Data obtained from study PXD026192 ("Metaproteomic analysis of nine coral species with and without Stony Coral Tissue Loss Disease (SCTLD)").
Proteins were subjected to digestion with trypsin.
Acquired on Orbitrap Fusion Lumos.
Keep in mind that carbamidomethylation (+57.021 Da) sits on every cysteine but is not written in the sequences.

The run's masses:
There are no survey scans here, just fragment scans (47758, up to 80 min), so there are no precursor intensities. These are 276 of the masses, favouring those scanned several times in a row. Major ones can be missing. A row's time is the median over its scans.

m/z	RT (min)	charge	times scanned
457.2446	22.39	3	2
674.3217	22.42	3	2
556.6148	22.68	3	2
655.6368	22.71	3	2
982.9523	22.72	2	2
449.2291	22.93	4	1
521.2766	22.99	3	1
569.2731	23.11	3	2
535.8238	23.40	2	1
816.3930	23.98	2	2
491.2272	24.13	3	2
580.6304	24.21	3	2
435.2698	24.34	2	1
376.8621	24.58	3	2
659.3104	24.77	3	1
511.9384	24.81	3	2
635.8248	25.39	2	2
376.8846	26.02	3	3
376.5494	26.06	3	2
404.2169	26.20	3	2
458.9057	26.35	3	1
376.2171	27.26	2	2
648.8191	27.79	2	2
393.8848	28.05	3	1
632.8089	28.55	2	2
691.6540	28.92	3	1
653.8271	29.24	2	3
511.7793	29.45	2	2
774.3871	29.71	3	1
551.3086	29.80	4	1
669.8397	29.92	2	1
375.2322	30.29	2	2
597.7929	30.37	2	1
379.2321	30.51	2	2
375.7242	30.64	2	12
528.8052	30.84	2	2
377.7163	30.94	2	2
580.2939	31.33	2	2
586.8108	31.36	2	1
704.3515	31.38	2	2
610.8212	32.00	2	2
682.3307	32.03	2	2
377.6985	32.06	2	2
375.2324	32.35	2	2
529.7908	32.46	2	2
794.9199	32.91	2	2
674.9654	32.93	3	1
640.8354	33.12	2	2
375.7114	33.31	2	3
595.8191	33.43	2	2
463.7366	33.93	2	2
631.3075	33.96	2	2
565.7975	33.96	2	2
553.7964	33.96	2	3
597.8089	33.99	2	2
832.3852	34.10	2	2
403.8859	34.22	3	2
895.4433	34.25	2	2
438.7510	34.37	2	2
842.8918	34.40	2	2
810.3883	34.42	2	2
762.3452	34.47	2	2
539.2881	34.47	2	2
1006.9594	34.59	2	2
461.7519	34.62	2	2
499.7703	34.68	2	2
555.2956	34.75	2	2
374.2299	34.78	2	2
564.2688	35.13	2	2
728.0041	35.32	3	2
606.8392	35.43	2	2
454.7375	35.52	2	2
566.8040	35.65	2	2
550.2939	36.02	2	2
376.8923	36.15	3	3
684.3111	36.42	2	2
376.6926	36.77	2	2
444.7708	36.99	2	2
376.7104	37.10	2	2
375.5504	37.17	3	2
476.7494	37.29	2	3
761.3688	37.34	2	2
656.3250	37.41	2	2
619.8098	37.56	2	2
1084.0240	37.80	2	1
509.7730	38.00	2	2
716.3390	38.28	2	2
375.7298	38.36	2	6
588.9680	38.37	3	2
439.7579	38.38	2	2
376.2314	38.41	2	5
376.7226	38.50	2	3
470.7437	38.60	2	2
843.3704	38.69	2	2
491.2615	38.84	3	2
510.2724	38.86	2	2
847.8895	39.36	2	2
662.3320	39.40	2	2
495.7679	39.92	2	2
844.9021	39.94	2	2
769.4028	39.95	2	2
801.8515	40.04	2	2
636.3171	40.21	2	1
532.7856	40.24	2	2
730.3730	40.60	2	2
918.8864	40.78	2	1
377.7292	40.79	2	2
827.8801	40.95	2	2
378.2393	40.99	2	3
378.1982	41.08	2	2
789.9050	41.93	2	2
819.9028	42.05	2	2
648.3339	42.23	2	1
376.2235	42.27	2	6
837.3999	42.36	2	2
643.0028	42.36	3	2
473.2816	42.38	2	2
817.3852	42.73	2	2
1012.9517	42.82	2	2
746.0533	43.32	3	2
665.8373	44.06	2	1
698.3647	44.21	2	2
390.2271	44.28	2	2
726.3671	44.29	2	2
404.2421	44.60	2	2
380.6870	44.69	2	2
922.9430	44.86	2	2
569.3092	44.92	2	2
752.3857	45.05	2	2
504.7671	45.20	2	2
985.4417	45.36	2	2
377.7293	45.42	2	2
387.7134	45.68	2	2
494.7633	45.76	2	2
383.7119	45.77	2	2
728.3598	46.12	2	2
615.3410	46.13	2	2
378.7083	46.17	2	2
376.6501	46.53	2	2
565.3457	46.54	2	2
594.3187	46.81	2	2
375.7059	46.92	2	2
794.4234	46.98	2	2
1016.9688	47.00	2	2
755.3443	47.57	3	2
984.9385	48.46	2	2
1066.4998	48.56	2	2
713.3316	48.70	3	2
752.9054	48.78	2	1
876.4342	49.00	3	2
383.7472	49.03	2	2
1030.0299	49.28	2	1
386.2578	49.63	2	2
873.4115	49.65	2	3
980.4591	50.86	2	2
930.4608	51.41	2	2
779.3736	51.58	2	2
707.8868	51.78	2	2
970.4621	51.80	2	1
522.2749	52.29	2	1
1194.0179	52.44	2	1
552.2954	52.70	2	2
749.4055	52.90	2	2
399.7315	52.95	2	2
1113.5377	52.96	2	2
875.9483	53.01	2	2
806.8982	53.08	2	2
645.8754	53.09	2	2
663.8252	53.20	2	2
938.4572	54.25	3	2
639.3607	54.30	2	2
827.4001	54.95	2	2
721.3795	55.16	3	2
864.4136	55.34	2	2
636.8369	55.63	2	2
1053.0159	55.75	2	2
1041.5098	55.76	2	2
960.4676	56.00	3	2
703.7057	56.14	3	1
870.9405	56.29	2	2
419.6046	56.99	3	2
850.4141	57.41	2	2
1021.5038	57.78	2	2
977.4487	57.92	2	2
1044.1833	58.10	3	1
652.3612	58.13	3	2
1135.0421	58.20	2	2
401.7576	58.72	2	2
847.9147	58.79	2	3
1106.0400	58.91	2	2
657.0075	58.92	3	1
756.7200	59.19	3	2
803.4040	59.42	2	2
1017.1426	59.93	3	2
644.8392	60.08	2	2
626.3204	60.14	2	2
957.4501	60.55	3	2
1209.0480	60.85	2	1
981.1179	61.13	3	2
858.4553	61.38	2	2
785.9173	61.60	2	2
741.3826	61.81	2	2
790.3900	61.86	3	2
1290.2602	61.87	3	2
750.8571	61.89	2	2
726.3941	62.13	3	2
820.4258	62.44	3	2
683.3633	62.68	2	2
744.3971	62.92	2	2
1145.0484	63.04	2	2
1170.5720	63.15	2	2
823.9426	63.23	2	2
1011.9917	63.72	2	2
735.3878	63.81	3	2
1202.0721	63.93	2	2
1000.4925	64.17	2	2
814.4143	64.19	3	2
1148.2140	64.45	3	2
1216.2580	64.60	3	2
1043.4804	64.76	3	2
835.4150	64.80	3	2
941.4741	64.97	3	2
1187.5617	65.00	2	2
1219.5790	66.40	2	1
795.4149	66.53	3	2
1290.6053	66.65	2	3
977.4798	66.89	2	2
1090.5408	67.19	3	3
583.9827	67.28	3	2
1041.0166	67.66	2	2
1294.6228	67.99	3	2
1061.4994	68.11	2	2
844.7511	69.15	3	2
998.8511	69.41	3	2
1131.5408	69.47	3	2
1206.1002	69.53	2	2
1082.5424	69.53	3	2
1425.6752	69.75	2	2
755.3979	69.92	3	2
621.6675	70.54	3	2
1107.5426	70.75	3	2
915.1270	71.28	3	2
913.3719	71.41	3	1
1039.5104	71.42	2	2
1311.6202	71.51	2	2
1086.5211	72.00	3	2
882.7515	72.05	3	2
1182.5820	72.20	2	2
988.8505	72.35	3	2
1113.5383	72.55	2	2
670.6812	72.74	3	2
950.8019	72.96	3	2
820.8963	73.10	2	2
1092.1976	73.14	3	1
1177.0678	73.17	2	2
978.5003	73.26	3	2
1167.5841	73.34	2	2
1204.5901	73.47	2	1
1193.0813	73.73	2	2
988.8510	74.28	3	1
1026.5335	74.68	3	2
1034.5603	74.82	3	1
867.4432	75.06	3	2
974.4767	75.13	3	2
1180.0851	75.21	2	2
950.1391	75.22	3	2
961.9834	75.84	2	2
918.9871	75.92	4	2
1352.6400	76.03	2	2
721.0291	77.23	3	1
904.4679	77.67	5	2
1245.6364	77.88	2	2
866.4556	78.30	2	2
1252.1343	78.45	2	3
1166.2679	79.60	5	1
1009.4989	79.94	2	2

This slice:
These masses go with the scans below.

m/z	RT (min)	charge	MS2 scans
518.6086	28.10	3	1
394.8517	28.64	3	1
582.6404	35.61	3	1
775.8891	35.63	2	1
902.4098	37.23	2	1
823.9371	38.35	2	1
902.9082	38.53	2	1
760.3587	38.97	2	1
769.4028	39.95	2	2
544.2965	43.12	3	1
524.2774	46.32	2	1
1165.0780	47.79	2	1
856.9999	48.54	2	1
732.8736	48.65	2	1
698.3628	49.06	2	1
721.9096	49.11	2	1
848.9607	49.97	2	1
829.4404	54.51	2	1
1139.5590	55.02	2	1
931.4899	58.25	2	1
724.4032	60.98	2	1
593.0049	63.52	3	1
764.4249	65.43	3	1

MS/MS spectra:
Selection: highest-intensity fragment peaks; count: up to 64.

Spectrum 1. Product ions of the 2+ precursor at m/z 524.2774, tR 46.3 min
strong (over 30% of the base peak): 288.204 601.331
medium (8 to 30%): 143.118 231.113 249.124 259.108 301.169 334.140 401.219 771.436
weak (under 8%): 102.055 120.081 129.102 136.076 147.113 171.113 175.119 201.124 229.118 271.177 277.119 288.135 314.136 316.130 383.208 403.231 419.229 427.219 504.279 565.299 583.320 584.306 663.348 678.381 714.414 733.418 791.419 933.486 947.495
Best match: EFGIPTDLR, secure
Interpreted peaks: 601.33 is y5 | 288.20 is y2 | 259.11 is b2-H2O | 771.44 is y7 | 249.12 is a2 | 334.14 is b3 | 143.12 is internal GI-CO | 301.17 is y5²⁺ | 316.13 is b3-H2O | 175.12 is y1 | 277.12 is b2 | 120.08 is F immonium | 584.31 is y5-NH3 | 504.28 is y4 | 314.14 is internal PTD | 583.32 is y5-H2O | 714.41 is y6 | 201.12 is internal DL-CO | 403.23 is y3 | 102.06 is a1 | 171.11 is internal GI | 427.22 is internal IPTD | 271.18 is y2-NH3 | 229.12 is internal DL

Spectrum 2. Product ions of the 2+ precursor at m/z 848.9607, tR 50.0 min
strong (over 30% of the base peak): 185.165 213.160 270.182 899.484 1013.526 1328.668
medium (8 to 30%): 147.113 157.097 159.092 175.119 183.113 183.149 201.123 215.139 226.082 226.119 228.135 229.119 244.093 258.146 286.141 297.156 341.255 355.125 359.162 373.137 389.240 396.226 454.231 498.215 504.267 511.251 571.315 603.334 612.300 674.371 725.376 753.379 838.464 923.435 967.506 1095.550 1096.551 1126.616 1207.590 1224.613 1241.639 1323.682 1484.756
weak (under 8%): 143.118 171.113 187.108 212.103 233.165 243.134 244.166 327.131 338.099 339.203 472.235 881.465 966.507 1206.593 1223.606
Best match: VLGVSDINPQAVDLEK, secure
Interpreted peaks: 899.48 is y8 | 270.18 is b3 | 185.17 is a2 | 1328.67 is y12 | 1013.53 is y9 | 213.16 is b2 | 504.27 is y4 | 1224.61 is y11-NH3 | 674.37 is y6 | 511.25 is internal PQAVD | 147.11 is y1 | 603.33 is y5 | 201.12 is internal DI-CO | 1484.76 is y14 | 1126.62 is y10 | 297.16 is internal PQA | 226.12 is internal PQ | 258.15 is y2-H2O | 228.14 is internal IN | 396.23 is internal PQAV | 389.24 is y3 | 229.12 is internal DI | 286.14 is internal AVD | 1241.64 is y11 | 157.10 is internal GV | 215.14 is internal LE-CO | 212.10 is internal NP | 143.12 is internal LG-CO | 243.13 is internal LE | 187.11 is internal VS | 881.47 is y8-H2O | 171.11 is internal LG

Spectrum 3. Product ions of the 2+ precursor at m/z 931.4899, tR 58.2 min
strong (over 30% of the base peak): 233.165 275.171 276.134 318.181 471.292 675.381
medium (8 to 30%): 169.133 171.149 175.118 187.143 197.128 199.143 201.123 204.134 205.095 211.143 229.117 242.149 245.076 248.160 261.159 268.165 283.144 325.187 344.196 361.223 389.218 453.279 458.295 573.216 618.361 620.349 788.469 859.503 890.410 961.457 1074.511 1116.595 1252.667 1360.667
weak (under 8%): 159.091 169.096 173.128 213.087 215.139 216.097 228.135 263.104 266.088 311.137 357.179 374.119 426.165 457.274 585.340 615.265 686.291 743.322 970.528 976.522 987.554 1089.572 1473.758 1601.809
Best match: IFGAIDEEQAIGFPVAGK, secure
Interpreted peaks: 471.29 is y5 | 318.18 is b3 | 675.38 is y7 | 275.17 is y3 | 276.13 is internal FGA | 233.17 is a2 | 361.22 is a4 | 1360.67 is y13 | 389.22 is b4 | 261.16 is b2 | 204.13 is y2 | 859.50 is y9 | 268.17 is internal PVA | 618.36 is y6 | 169.13 is internal PV-CO | 197.13 is internal PV | 788.47 is y8 | 242.15 is internal GAI | 1074.51 is b10 | 1116.60 is y11 | 201.12 is internal ID-CO | 245.08 is internal DE | 344.20 is internal FPV | 325.19 is internal PVAG | 205.10 is internal FG | 229.12 is internal ID | 1473.76 is y14 | 374.12 is internal DEE | 228.14 is internal VAG | 987.55 is y10 | 1601.81 is y16 | 970.53 is y10-NH3 | 357.18 is internal GAID

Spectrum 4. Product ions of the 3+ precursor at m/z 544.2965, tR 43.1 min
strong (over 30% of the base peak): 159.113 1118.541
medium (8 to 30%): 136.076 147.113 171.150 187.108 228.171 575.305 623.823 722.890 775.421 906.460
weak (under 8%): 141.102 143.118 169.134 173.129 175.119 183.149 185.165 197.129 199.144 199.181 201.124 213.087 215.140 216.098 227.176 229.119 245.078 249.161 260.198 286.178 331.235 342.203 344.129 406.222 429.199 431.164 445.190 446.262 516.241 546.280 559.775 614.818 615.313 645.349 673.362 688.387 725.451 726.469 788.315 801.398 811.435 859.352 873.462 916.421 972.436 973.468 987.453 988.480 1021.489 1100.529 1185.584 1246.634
Best match: no confident match

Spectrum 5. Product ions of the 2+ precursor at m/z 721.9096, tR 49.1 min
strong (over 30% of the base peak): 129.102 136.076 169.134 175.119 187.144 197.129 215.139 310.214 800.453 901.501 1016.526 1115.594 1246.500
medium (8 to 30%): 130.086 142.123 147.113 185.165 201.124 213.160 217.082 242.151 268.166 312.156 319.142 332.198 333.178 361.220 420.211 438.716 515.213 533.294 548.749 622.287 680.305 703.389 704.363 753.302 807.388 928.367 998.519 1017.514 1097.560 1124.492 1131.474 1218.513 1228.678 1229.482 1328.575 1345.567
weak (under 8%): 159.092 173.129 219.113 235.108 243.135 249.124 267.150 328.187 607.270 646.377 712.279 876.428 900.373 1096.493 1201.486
Best match: ISIIDTPGILSGEK, secure
Interpreted peaks: 800.45 is y8 | 1016.53 is y10 | 901.50 is y9 | 129.10 is y1-H2O | 533.29 is y5 | 420.21 is y4 | 147.11 is y1 | 998.52 is y10-H2O | 201.12 is b2 | 268.17 is internal PGI | 333.18 is y3 | 130.09 is y1-NH3 | 173.13 is a2 | 646.38 is y6

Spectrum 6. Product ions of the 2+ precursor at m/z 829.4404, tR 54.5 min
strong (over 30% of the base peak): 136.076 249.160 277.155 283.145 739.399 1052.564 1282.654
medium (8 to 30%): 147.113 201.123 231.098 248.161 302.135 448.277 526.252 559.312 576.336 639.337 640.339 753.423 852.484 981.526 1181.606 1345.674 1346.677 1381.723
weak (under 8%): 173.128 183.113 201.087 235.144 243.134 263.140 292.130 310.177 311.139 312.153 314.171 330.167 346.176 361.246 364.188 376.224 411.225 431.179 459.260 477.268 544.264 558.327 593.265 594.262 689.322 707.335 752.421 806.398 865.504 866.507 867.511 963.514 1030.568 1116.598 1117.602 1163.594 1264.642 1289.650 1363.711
Best match: LYVTEAELYQSLTK, secure
Interpreted peaks: 249.16 is a2 | 136.08 is Y immonium | 277.16 is b2 | 1282.65 is y11 | 1052.56 is y9 | 739.40 is y6 | 981.53 is y8 | 1181.61 is y10 | 852.48 is y7 | 1381.72 is y12 | 448.28 is y4 | 576.34 is y5 | 248.16 is y2 | 201.12 is internal VT | 231.10 is internal TE | 147.11 is y1 | 302.14 is internal TEA | 559.31 is y5-NH3 | 235.14 is internal YV-CO | 312.15 is internal VTE-H2O | 364.19 is internal YVT | 292.13 is internal YQ | 376.22 is b3 | 1163.59 is y10-H2O | 346.18 is internal YVT-H2O | 431.18 is internal TEAE | 1264.64 is y11-H2O | 314.17 is internal AEL | 361.25 is y3 | 183.11 is internal VT-H2O | 173.13 is internal VT-CO | 558.33 is y5-H2O | 330.17 is internal VTE | 459.26 is b4-H2O | 263.14 is internal YV | 201.09 is internal EA | 963.51 is y8-H2O | 1363.71 is y12-H2O | 477.27 is b4 | 806.40 is b7 | 243.13 is internal EL

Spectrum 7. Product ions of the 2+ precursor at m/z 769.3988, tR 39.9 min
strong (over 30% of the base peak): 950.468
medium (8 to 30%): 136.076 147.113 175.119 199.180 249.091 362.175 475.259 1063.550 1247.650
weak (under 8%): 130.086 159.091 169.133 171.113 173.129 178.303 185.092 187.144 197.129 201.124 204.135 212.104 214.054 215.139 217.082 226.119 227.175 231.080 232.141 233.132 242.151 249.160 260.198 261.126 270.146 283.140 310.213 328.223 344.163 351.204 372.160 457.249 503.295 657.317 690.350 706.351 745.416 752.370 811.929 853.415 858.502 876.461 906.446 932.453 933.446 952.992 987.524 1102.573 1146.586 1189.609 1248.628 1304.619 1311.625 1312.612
Best match: ILTM[Oxidation]IPYTQTQGR, probable
Interpreted peaks: 950.47 is y8 | 249.09 is internal TM[Oxidation] | 136.08 is Y immonium | 1063.55 is y9 | 362.18 is internal LTM[Oxidation] | 175.12 is y1 | 475.26 is b4 | 199.18 is a2 | 457.25 is b4-H2O | 233.13 is internal M[Oxidation]I-CO | 227.18 is b2 | 310.21 is b3-H2O | 933.45 is y8-NH3 | 328.22 is b3 | 690.35 is y6 | 215.14 is internal LT | 344.16 is internal LTM[Oxidation]-H2O | 853.42 is y7 | 261.13 is internal M[Oxidation]I | 231.08 is internal TM[Oxidation]-H2O | 932.45 is y8-H2O | 1146.59 is y10-CH4SO | 197.13 is internal LT-H2O | 232.14 is y2 | 187.14 is internal LT-CO | 1311.63 is y11

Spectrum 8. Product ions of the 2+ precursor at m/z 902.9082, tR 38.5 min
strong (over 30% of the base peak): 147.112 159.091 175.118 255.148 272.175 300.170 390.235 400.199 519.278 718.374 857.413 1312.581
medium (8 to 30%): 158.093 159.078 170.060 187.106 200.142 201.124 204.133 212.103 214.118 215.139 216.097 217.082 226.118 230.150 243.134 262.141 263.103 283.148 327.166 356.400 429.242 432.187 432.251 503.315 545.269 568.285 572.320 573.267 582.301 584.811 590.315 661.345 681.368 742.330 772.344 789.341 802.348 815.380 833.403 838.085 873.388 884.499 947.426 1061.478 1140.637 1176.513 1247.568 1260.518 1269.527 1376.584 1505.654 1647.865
Best match: WLEEADNNN[Deamidated]GAASGIDK, probable
Interpreted peaks: 272.18 is a2 | 159.09 is W immonium | 147.11 is y1 | 519.28 is y5 | 718.37 is y8 | 300.17 is b2 | 262.14 is y2 | 1176.51 is y12 | 815.38 is y9-H2O | 947.43 is y10 | 590.32 is y6 | 1247.57 is y13 | 1061.48 is y11 | 661.35 is y7 | 1376.58 is y14 | 833.40 is y9 | 1505.65 is y15 | 432.25 is y4 | 216.10 is internal ASG

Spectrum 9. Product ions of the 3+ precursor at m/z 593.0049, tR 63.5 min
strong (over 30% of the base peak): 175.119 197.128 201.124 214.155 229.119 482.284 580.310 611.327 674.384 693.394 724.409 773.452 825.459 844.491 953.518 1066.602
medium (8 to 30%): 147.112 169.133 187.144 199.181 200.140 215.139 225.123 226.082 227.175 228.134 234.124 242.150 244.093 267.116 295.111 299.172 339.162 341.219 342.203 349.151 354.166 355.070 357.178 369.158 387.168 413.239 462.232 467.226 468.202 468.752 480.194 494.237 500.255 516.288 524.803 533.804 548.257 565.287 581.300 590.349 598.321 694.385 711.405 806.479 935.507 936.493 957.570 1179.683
Best match: QIENIILQTLEGHLR, secure
Interpreted peaks: 825.46 is y7 | 953.52 is y8 | 611.33 is y5 | 1066.60 is y9 | 197.13 is internal TL-H2O | 482.28 is y4 | 580.31 is b5-H2O | 724.41 is y6 | 693.39 is b6-H2O | 214.16 is a2 | 175.12 is y1 | 244.09 is internal EN | 581.30 is b5-NH3 | 936.49 is y8-NH3 | 199.18 is internal II-CO | 242.15 is b2 | 357.18 is internal IEN | 467.23 is b4-H2O | 598.32 is b5 | 468.75 is y8-NH3²⁺ | 1179.68 is y10 | 225.12 is b2-NH3 | 200.14 is internal NI-CO | 533.80 is y9²⁺ | 227.18 is internal II | 226.08 is internal EN-H2O | 806.48 is b7-H2O | 215.14 is internal TL | 228.13 is internal NI | 590.35 is y10²⁺ | 711.41 is b6 | 341.22 is internal NII | 187.14 is internal TL-CO | 524.80 is y9-H2O²⁺ | 354.17 is b3-NH3

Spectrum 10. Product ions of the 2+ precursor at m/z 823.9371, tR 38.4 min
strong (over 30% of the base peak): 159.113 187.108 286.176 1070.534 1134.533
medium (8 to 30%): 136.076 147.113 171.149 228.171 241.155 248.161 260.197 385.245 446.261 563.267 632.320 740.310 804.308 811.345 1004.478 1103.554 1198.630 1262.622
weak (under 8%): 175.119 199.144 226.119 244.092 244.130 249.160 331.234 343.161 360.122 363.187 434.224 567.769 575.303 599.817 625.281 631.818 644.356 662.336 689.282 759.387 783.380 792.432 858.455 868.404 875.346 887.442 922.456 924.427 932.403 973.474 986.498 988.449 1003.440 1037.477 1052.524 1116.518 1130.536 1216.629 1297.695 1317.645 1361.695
Best match: no reliable match

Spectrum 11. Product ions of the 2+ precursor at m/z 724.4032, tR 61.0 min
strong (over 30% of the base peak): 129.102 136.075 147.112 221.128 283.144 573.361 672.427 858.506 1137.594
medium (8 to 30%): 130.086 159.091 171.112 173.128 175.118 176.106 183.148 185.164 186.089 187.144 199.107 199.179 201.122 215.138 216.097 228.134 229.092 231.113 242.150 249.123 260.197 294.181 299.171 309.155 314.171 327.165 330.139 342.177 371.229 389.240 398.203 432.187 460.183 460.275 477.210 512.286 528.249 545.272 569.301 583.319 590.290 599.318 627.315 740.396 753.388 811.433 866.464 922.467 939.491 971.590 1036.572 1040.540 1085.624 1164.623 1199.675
Best match: FTNNIWVLAELK, secure
Interpreted peaks: 858.51 is y7 | 573.36 is y5 | 129.10 is y1-H2O | 672.43 is y6 | 147.11 is y1 | 221.13 is a2 | 460.28 is y4 | 260.20 is y2 | 1199.68 is y10 | 159.09 is W immonium | 971.59 is y8 | 477.21 is b4 | 249.12 is b2 | 130.09 is y1-NH3 | 460.18 is b4-NH3 | 1085.62 is y9 | 314.17 is internal LAE | 371.23 is y3-H2O | 330.14 is internal TNN | 590.29 is b5 | 389.24 is y3 | 342.18 is internal NNI | 231.11 is b2-H2O

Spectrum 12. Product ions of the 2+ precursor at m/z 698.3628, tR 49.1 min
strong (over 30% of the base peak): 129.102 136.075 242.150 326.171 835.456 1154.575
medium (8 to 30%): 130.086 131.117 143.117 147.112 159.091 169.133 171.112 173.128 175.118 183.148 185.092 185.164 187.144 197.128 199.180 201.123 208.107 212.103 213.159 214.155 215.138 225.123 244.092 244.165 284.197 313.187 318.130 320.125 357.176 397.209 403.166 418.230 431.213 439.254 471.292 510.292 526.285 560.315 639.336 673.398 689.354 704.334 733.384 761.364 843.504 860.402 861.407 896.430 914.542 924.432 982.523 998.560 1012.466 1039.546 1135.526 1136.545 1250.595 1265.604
Best match: LQDGFPVELSYK, secure
Interpreted peaks: 835.46 is y7 | 1154.58 is y10 | 136.08 is Y immonium | 129.10 is y1-H2O | 242.15 is b2 | 326.17 is internal PVE | 147.11 is y1 | 1039.55 is y9 | 225.12 is b2-NH3 | 397.21 is y3 | 639.34 is y5 | 510.29 is y4 | 130.09 is y1-NH3 | 320.13 is internal DGF | 1265.60 is y11-NH3 | 439.25 is internal PVEL | 418.23 is y7²⁺ | 526.29 is internal PVELS | 689.35 is prec-H2O²⁺ | 214.16 is a2 | 357.18 is b3 | 982.52 is y8

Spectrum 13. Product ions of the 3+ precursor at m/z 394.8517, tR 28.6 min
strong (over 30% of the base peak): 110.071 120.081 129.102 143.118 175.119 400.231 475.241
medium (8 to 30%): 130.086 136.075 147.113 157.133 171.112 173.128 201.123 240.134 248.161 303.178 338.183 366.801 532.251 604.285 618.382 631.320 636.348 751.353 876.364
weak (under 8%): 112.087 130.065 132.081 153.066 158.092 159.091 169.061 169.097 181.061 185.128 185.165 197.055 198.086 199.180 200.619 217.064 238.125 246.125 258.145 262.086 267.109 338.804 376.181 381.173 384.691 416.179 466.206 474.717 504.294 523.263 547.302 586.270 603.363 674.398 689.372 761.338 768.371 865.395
Best match: GLM[Oxidation]NFEHYR, secure
Interpreted peaks: 143.12 is a2 | 120.08 is F immonium | 175.12 is y1 | 110.07 is H immonium | 475.24 is y3 | 604.29 is y4 | 338.18 is y2 | 136.08 is Y immonium | 751.35 is y5 | 171.11 is b2 | 238.13 is y3²⁺ | 865.40 is y6 | 158.09 is y1-NH3 | 376.18 is y5²⁺ | 262.09 is internal M[Oxidation]N | 586.27 is y4-H2O | 112.09 is R-NH3 immonium | 267.11 is internal EH

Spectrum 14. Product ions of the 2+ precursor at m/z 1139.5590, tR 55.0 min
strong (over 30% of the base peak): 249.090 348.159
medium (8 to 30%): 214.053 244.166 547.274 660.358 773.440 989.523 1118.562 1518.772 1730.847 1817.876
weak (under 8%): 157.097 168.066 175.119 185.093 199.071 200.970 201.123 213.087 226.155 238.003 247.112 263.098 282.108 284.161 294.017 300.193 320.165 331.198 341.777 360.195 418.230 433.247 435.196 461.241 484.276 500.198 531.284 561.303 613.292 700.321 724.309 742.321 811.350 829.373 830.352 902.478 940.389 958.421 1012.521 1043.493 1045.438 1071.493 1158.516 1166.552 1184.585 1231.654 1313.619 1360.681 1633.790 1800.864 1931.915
Best match: TM[Oxidation]VISPDGTELDSEIIETSPK, secure
Interpreted peaks: 249.09 is b2 | 348.16 is b3 | 1730.85 is y16 | 1518.77 is y14 | 1817.88 is y17 | 1118.56 is y10 | 244.17 is y2 | 213.09 is internal PD | 433.25 is a4 | 185.09 is b2-CH4SO | 300.19 is internal VIS | 331.20 is y3 | 1633.79 is y15 | 461.24 is b4 | 1231.65 is y11 | 247.11 is internal M[Oxidation]V | 201.12 is internal IS | 284.16 is b3-CH4SO | 1360.68 is y12 | 1800.86 is y17-NH3 | 320.17 is a3 | 500.20 is internal PDGTE | 226.16 is y2-H2O | 484.28 is b5-CH4SO | 360.20 is internal M[Oxidation]VI

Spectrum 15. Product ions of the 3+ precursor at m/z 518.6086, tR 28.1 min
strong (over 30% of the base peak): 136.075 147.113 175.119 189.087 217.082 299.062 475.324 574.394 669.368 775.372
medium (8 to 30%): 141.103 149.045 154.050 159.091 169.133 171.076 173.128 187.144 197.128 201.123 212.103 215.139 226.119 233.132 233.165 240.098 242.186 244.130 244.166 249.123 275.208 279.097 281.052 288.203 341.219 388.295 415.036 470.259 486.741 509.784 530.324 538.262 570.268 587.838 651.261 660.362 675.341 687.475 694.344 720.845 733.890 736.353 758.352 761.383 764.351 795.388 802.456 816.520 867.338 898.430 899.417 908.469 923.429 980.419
Best match: SEYDDKEIVSLKK, secure
Interpreted peaks: 189.09 is a2 | 136.08 is Y immonium | 669.37 is y11²⁺ | 217.08 is b2 | 475.32 is y4 | 147.11 is y1 | 574.39 is y5 | 867.34 is b7 | 587.84 is y10²⁺ | 816.52 is y7 | 530.32 is y9²⁺ | 687.48 is y6 | 275.21 is y2 | 279.10 is internal YD | 173.13 is internal SL-CO | 201.12 is internal SL | 242.19 is internal LK | 660.36 is y11-H2O²⁺ | 980.42 is b8 | 244.13 is internal DK | 388.30 is y3 | 733.89 is y12²⁺

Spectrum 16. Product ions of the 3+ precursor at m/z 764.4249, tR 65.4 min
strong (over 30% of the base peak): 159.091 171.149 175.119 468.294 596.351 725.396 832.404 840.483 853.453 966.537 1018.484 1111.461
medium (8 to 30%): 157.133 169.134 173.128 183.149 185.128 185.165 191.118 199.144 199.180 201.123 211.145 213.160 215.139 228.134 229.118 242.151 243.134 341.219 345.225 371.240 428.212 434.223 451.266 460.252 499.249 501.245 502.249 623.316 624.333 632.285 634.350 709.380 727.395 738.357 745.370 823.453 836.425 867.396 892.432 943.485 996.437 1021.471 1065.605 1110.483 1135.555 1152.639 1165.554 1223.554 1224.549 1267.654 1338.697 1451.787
Best match: VVEATLNILADSVLQEQPPVR, secure
Interpreted peaks: 468.29 is y4 | 966.54 is y8 | 853.45 is y7 | 725.40 is y6 | 175.12 is y1 | 171.15 is a2 | 840.48 is b8 | 596.35 is y5 | 727.40 is b7 | 199.14 is b2 | 185.17 is internal VL-CO | 1338.70 is y12 | 1267.65 is y11 | 451.27 is y4-NH3 | 228.13 is internal LN | 1152.64 is y10 | 213.16 is internal VL | 201.12 is internal VE-CO | 242.15 is internal LQ | 157.13 is internal LA-CO | 215.14 is internal TL | 1451.79 is y13 | 371.24 is y3 | 823.45 is b8-NH3 | 229.12 is internal VE | 185.13 is internal LA | 1065.61 is y9 | 341.22 is internal LNI | 499.25 is internal LQEQ | 836.43 is y7-NH3

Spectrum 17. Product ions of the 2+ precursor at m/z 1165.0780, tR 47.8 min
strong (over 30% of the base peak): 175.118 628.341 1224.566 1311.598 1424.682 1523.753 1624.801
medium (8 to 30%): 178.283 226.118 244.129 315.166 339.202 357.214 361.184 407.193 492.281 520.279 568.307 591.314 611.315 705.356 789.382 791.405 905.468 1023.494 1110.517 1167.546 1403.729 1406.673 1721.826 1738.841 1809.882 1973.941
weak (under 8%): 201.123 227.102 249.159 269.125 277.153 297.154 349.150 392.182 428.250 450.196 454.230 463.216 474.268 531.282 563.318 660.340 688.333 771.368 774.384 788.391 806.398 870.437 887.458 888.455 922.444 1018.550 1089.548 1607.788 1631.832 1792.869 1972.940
Best match: KDLYANTVLSGGSTMYPGIADR, probable
Interpreted peaks: 1424.68 is y14 | 1311.60 is y13 | 628.34 is y6 | 1224.57 is y12 | 175.12 is y1 | 1523.75 is y15 | 1624.80 is y16 | 1738.84 is y17 | 244.13 is b2 | 1809.88 is y18 | 591.31 is b5 | 1167.55 is y11 | 611.32 is y6-NH3 | 492.28 is a4 | 791.41 is y7 | 226.12 is b2-H2O | 357.21 is b3 | 1973.94 is y19 13C | 339.20 is b3-H2O | 905.47 is b8 | 1110.52 is y10 | 705.36 is b6 | 315.17 is internal NTV | 520.28 is b4 | 789.38 is b7-NH3 | 1023.49 is y9 | 1721.83 is y17-NH3 | 361.18 is y3 | 1406.67 is y14-H2O | 922.44 is y8 | 454.23 is internal PGIAD | 392.18 is internal DLY | 688.33 is b6-NH3 | 888.46 is b8-NH3 | 1972.94 is y19 | 788.39 is b7-H2O | 1018.55 is b9 | 887.46 is b8-H2O | 349.15 is internal YAN | 474.27 is y4 | 227.10 is b2-NH3 | 563.32 is a5 | 806.40 is b7 | 463.22 is internal DLYA | 450.20 is internal YANT | 277.15 is internal LY | 297.15 is internal NTV-H2O | 249.16 is internal LY-CO | 428.25 is internal NTVL | 201.12 is internal TV | 774.38 is y7-NH3

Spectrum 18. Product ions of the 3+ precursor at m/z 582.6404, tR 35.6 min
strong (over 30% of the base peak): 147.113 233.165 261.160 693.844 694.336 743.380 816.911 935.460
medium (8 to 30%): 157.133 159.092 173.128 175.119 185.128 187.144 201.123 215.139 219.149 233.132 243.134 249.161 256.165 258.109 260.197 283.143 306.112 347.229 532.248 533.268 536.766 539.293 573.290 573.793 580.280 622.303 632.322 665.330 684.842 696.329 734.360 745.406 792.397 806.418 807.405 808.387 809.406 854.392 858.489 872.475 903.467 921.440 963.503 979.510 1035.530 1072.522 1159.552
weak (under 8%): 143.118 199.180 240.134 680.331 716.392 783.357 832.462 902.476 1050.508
Best match: IFVGGLSHETTQESLK, secure
Interpreted peaks: 233.17 is a2 | 743.38 is y14²⁺ | 693.84 is y13²⁺ | 147.11 is y1 | 261.16 is b2 | 935.46 is y8 | 816.91 is y15²⁺ | 808.39 is y15-NH3²⁺ | 1159.55 is y10 | 806.42 is y7 | 1072.52 is y9 | 536.77 is y9²⁺ | 580.28 is y10²⁺ | 173.13 is internal LS-CO | 201.12 is internal LS | 665.33 is y12²⁺ | 260.20 is y2 | 347.23 is y3 | 258.11 is internal QE | 684.84 is y13-H2O²⁺

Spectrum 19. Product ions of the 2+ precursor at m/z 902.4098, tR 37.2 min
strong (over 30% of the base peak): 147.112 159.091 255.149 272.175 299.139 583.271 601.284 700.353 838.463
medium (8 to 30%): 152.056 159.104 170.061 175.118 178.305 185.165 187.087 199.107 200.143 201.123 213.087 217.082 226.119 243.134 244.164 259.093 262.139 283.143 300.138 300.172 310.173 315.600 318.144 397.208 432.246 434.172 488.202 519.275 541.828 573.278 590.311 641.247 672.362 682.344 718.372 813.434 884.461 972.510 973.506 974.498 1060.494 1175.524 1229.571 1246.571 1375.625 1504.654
Against scan 8, the neutral mass is about 1.00 Da lighter. The peaks in common include scan 8's b2, y1, y2, y4, y5, y6 and y8. Moved by the same mass: scan 8's y11 to 1060.49, y12 to 1175.52, y13 to 1246.57, y15 to 1504.65.
Best match: WLEEADNNNGAASGIDK, secure
Interpreted peaks: 272.18 is a2 | 700.35 is y8-H2O | 159.09 is W immonium | 147.11 is y1 | 262.14 is y2 | 432.25 is y4 | 590.31 is y6 | 1246.57 is y13 | 718.37 is y8 | 300.17 is b2 | 519.28 is y5 | 243.13 is internal LE | 1175.52 is y12 | 1504.65 is y15 | 1060.49 is y11 | 573.28 is y6-NH3 | 1375.63 is y14 | 259.09 is internal EE

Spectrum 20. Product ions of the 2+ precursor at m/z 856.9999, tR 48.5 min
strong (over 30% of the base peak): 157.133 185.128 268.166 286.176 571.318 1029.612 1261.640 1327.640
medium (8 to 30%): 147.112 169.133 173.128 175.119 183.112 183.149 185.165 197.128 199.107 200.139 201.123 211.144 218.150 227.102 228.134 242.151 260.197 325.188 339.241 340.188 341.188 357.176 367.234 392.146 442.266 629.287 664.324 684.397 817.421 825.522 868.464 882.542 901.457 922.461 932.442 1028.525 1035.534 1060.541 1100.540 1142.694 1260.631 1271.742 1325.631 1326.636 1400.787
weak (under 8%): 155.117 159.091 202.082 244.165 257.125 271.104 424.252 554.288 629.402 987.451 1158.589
Best match: IAKEEIFGPVQQIIK, secure
Interpreted peaks: 185.13 is b2 | 571.32 is b5 | 1029.61 is y9 | 157.13 is a2 | 882.54 is y8 | 147.11 is y1 | 325.19 is internal PVQ | 1142.69 is y10 | 1400.79 is y12 | 825.52 is y7 | 1271.74 is y11 | 442.27 is b4 | 684.40 is b6 | 260.20 is y2 | 554.29 is b5-NH3 | 424.25 is b4-H2O | 629.40 is y5

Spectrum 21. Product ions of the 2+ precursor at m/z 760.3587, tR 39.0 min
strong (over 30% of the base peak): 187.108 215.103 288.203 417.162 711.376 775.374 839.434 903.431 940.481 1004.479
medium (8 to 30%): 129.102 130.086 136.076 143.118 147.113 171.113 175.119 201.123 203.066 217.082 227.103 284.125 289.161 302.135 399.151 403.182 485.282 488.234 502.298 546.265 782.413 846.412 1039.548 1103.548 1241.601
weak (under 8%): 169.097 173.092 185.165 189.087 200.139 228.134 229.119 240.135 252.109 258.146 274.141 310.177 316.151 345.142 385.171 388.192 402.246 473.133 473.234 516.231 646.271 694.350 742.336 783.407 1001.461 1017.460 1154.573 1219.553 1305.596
Best match: DVSDVTGAPEM[Oxidation]LGGR, secure
Interpreted peaks: 940.48 is y10-CH4SO | 187.11 is a2 | 711.38 is y7-CH4SO | 775.37 is y7 | 1004.48 is y10 | 215.10 is b2 | 839.43 is y9-CH4SO | 903.43 is y9 | 417.16 is b4 | 175.12 is y1 | 143.12 is internal LG-CO | 302.14 is b3 | 201.12 is internal VT | 782.41 is y8-CH4SO | 399.15 is b4-H2O | 1039.55 is y11-CH4SO | 171.11 is internal LG | 846.41 is y8 | 203.07 is internal SD | 227.10 is internal PE | 485.28 is y5-CH4SO | 284.13 is b3-H2O | 289.16 is y3 | 1103.55 is y11 | 488.23 is a5 | 403.18 is internal SDVT | 240.14 is internal VTG-H2O | 388.19 is y7²⁺ | 1154.57 is y12-CH4SO | 516.23 is b5 | 258.15 is internal VTG | 228.13 is internal LGG | 169.10 is internal AP | 402.25 is y4 | 274.14 is a3 | 1305.60 is y13 | 316.15 is internal DVT

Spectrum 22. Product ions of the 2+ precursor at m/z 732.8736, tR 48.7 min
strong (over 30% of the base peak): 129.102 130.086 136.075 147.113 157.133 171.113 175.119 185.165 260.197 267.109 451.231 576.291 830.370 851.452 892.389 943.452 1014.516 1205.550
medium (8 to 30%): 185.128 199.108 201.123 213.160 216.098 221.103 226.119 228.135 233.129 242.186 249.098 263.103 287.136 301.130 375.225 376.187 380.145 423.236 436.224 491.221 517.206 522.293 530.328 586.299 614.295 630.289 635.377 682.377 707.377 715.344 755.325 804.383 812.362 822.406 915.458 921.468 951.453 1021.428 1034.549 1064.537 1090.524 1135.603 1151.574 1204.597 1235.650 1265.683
Best match: ALEHYTDIFDIK, secure
Interpreted peaks: 260.20 is y2 | 129.10 is y1-H2O | 147.11 is y1 | 1205.55 is b10 | 830.37 is b7 | 943.45 is b8 | 1014.52 is y8 | 576.29 is y9²⁺ | 130.09 is y1-NH3 | 157.13 is a2 | 851.45 is y7 | 136.08 is Y immonium | 451.23 is b4 | 267.11 is internal EH | 614.30 is b5 | 185.13 is b2 | 423.24 is a4 | 1151.57 is y9 | 715.34 is b6 | 635.38 is y5 | 522.29 is y4 | 249.10 is internal EH-H2O | 586.30 is a5 | 301.13 is internal HY | 375.23 is y3 | 1090.52 is b9 | 263.10 is internal FD | 517.21 is internal HYTD | 242.19 is y2-H2O | 376.19 is internal DIF | 915.46 is a8 | 380.15 is internal YTD | 812.36 is b7-H2O

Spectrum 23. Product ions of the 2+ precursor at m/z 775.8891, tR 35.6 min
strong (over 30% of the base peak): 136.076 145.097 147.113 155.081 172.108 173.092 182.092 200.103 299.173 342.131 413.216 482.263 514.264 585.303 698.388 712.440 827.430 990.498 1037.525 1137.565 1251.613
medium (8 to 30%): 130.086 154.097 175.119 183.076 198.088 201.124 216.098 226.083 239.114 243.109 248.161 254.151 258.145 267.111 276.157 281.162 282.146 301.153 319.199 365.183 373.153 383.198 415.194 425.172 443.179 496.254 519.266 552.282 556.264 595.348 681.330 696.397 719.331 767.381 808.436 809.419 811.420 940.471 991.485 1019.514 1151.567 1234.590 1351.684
Best match: QAVTNPEN[Deamidated]TLYATK, secure
Interpreted peaks: 1037.53 is y9 | 200.10 is b2 | 145.10 is internal AT-CO | 136.08 is Y immonium | 299.17 is b3 | 514.26 is b5 | 182.09 is b2-H2O | 172.11 is a2 | 482.26 is y4 | 173.09 is internal AT | 155.08 is internal AT-H2O | 342.13 is internal PEN[Deamidated] | 147.11 is y1 | 282.15 is b3-NH3 | 248.16 is y2 | 319.20 is y3 | 281.16 is b3-H2O | 496.25 is b5-H2O | 216.10 is internal TN | 130.09 is y1-NH3 | 183.08 is b2-NH3 | 198.09 is internal TN-H2O | 443.18 is internal PEN[Deamidated]T | 1019.51 is y9-H2O | 595.35 is y5 | 201.12 is internal VT | 719.33 is internal PEN[Deamidated]TLY | 556.26 is internal PEN[Deamidated]TL | 811.42 is y7 | 696.40 is y6 | 1151.57 is y10 | 1351.68 is y12 | 1234.59 is y11-H2O | 767.38 is prec-NH3²⁺ | 519.27 is y9²⁺ | 383.20 is b4-NH3 | 940.47 is y8

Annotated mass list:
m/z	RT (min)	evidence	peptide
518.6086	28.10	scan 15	SEYDDKEIVSLKK
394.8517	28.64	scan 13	GLM[Oxidation]NFEHYR
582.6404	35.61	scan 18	IFVGGLSHETTQESLK
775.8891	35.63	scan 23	QAVTNPEN[Deamidated]TLYATK
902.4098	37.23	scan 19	WLEEADNNNGAASGIDK
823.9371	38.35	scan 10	unlabelled
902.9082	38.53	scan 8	WLEEADNNN[Deamidated]GAASGIDK
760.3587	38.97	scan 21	DVSDVTGAPEM[Oxidation]LGGR
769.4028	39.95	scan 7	ILTM[Oxidation]IPYTQTQGR
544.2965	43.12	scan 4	unlabelled
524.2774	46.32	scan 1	EFGIPTDLR
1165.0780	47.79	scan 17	KDLYANTVLSGGSTMYPGIADR
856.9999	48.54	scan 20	IAKEEIFGPVQQIIK
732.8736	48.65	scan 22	ALEHYTDIFDIK
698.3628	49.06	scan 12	LQDGFPVELSYK
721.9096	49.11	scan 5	ISIIDTPGILSGEK
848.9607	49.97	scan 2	VLGVSDINPQAVDLEK
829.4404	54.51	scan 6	LYVTEAELYQSLTK
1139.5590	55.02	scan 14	TM[Oxidation]VISPDGTELDSEIIETSPK
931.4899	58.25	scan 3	IFGAIDEEQAIGFPVAGK
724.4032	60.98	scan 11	FTNNIWVLAELK
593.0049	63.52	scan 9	QIENIILQTLEGHLR
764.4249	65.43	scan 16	VVEATLNILADSVLQEQPPVR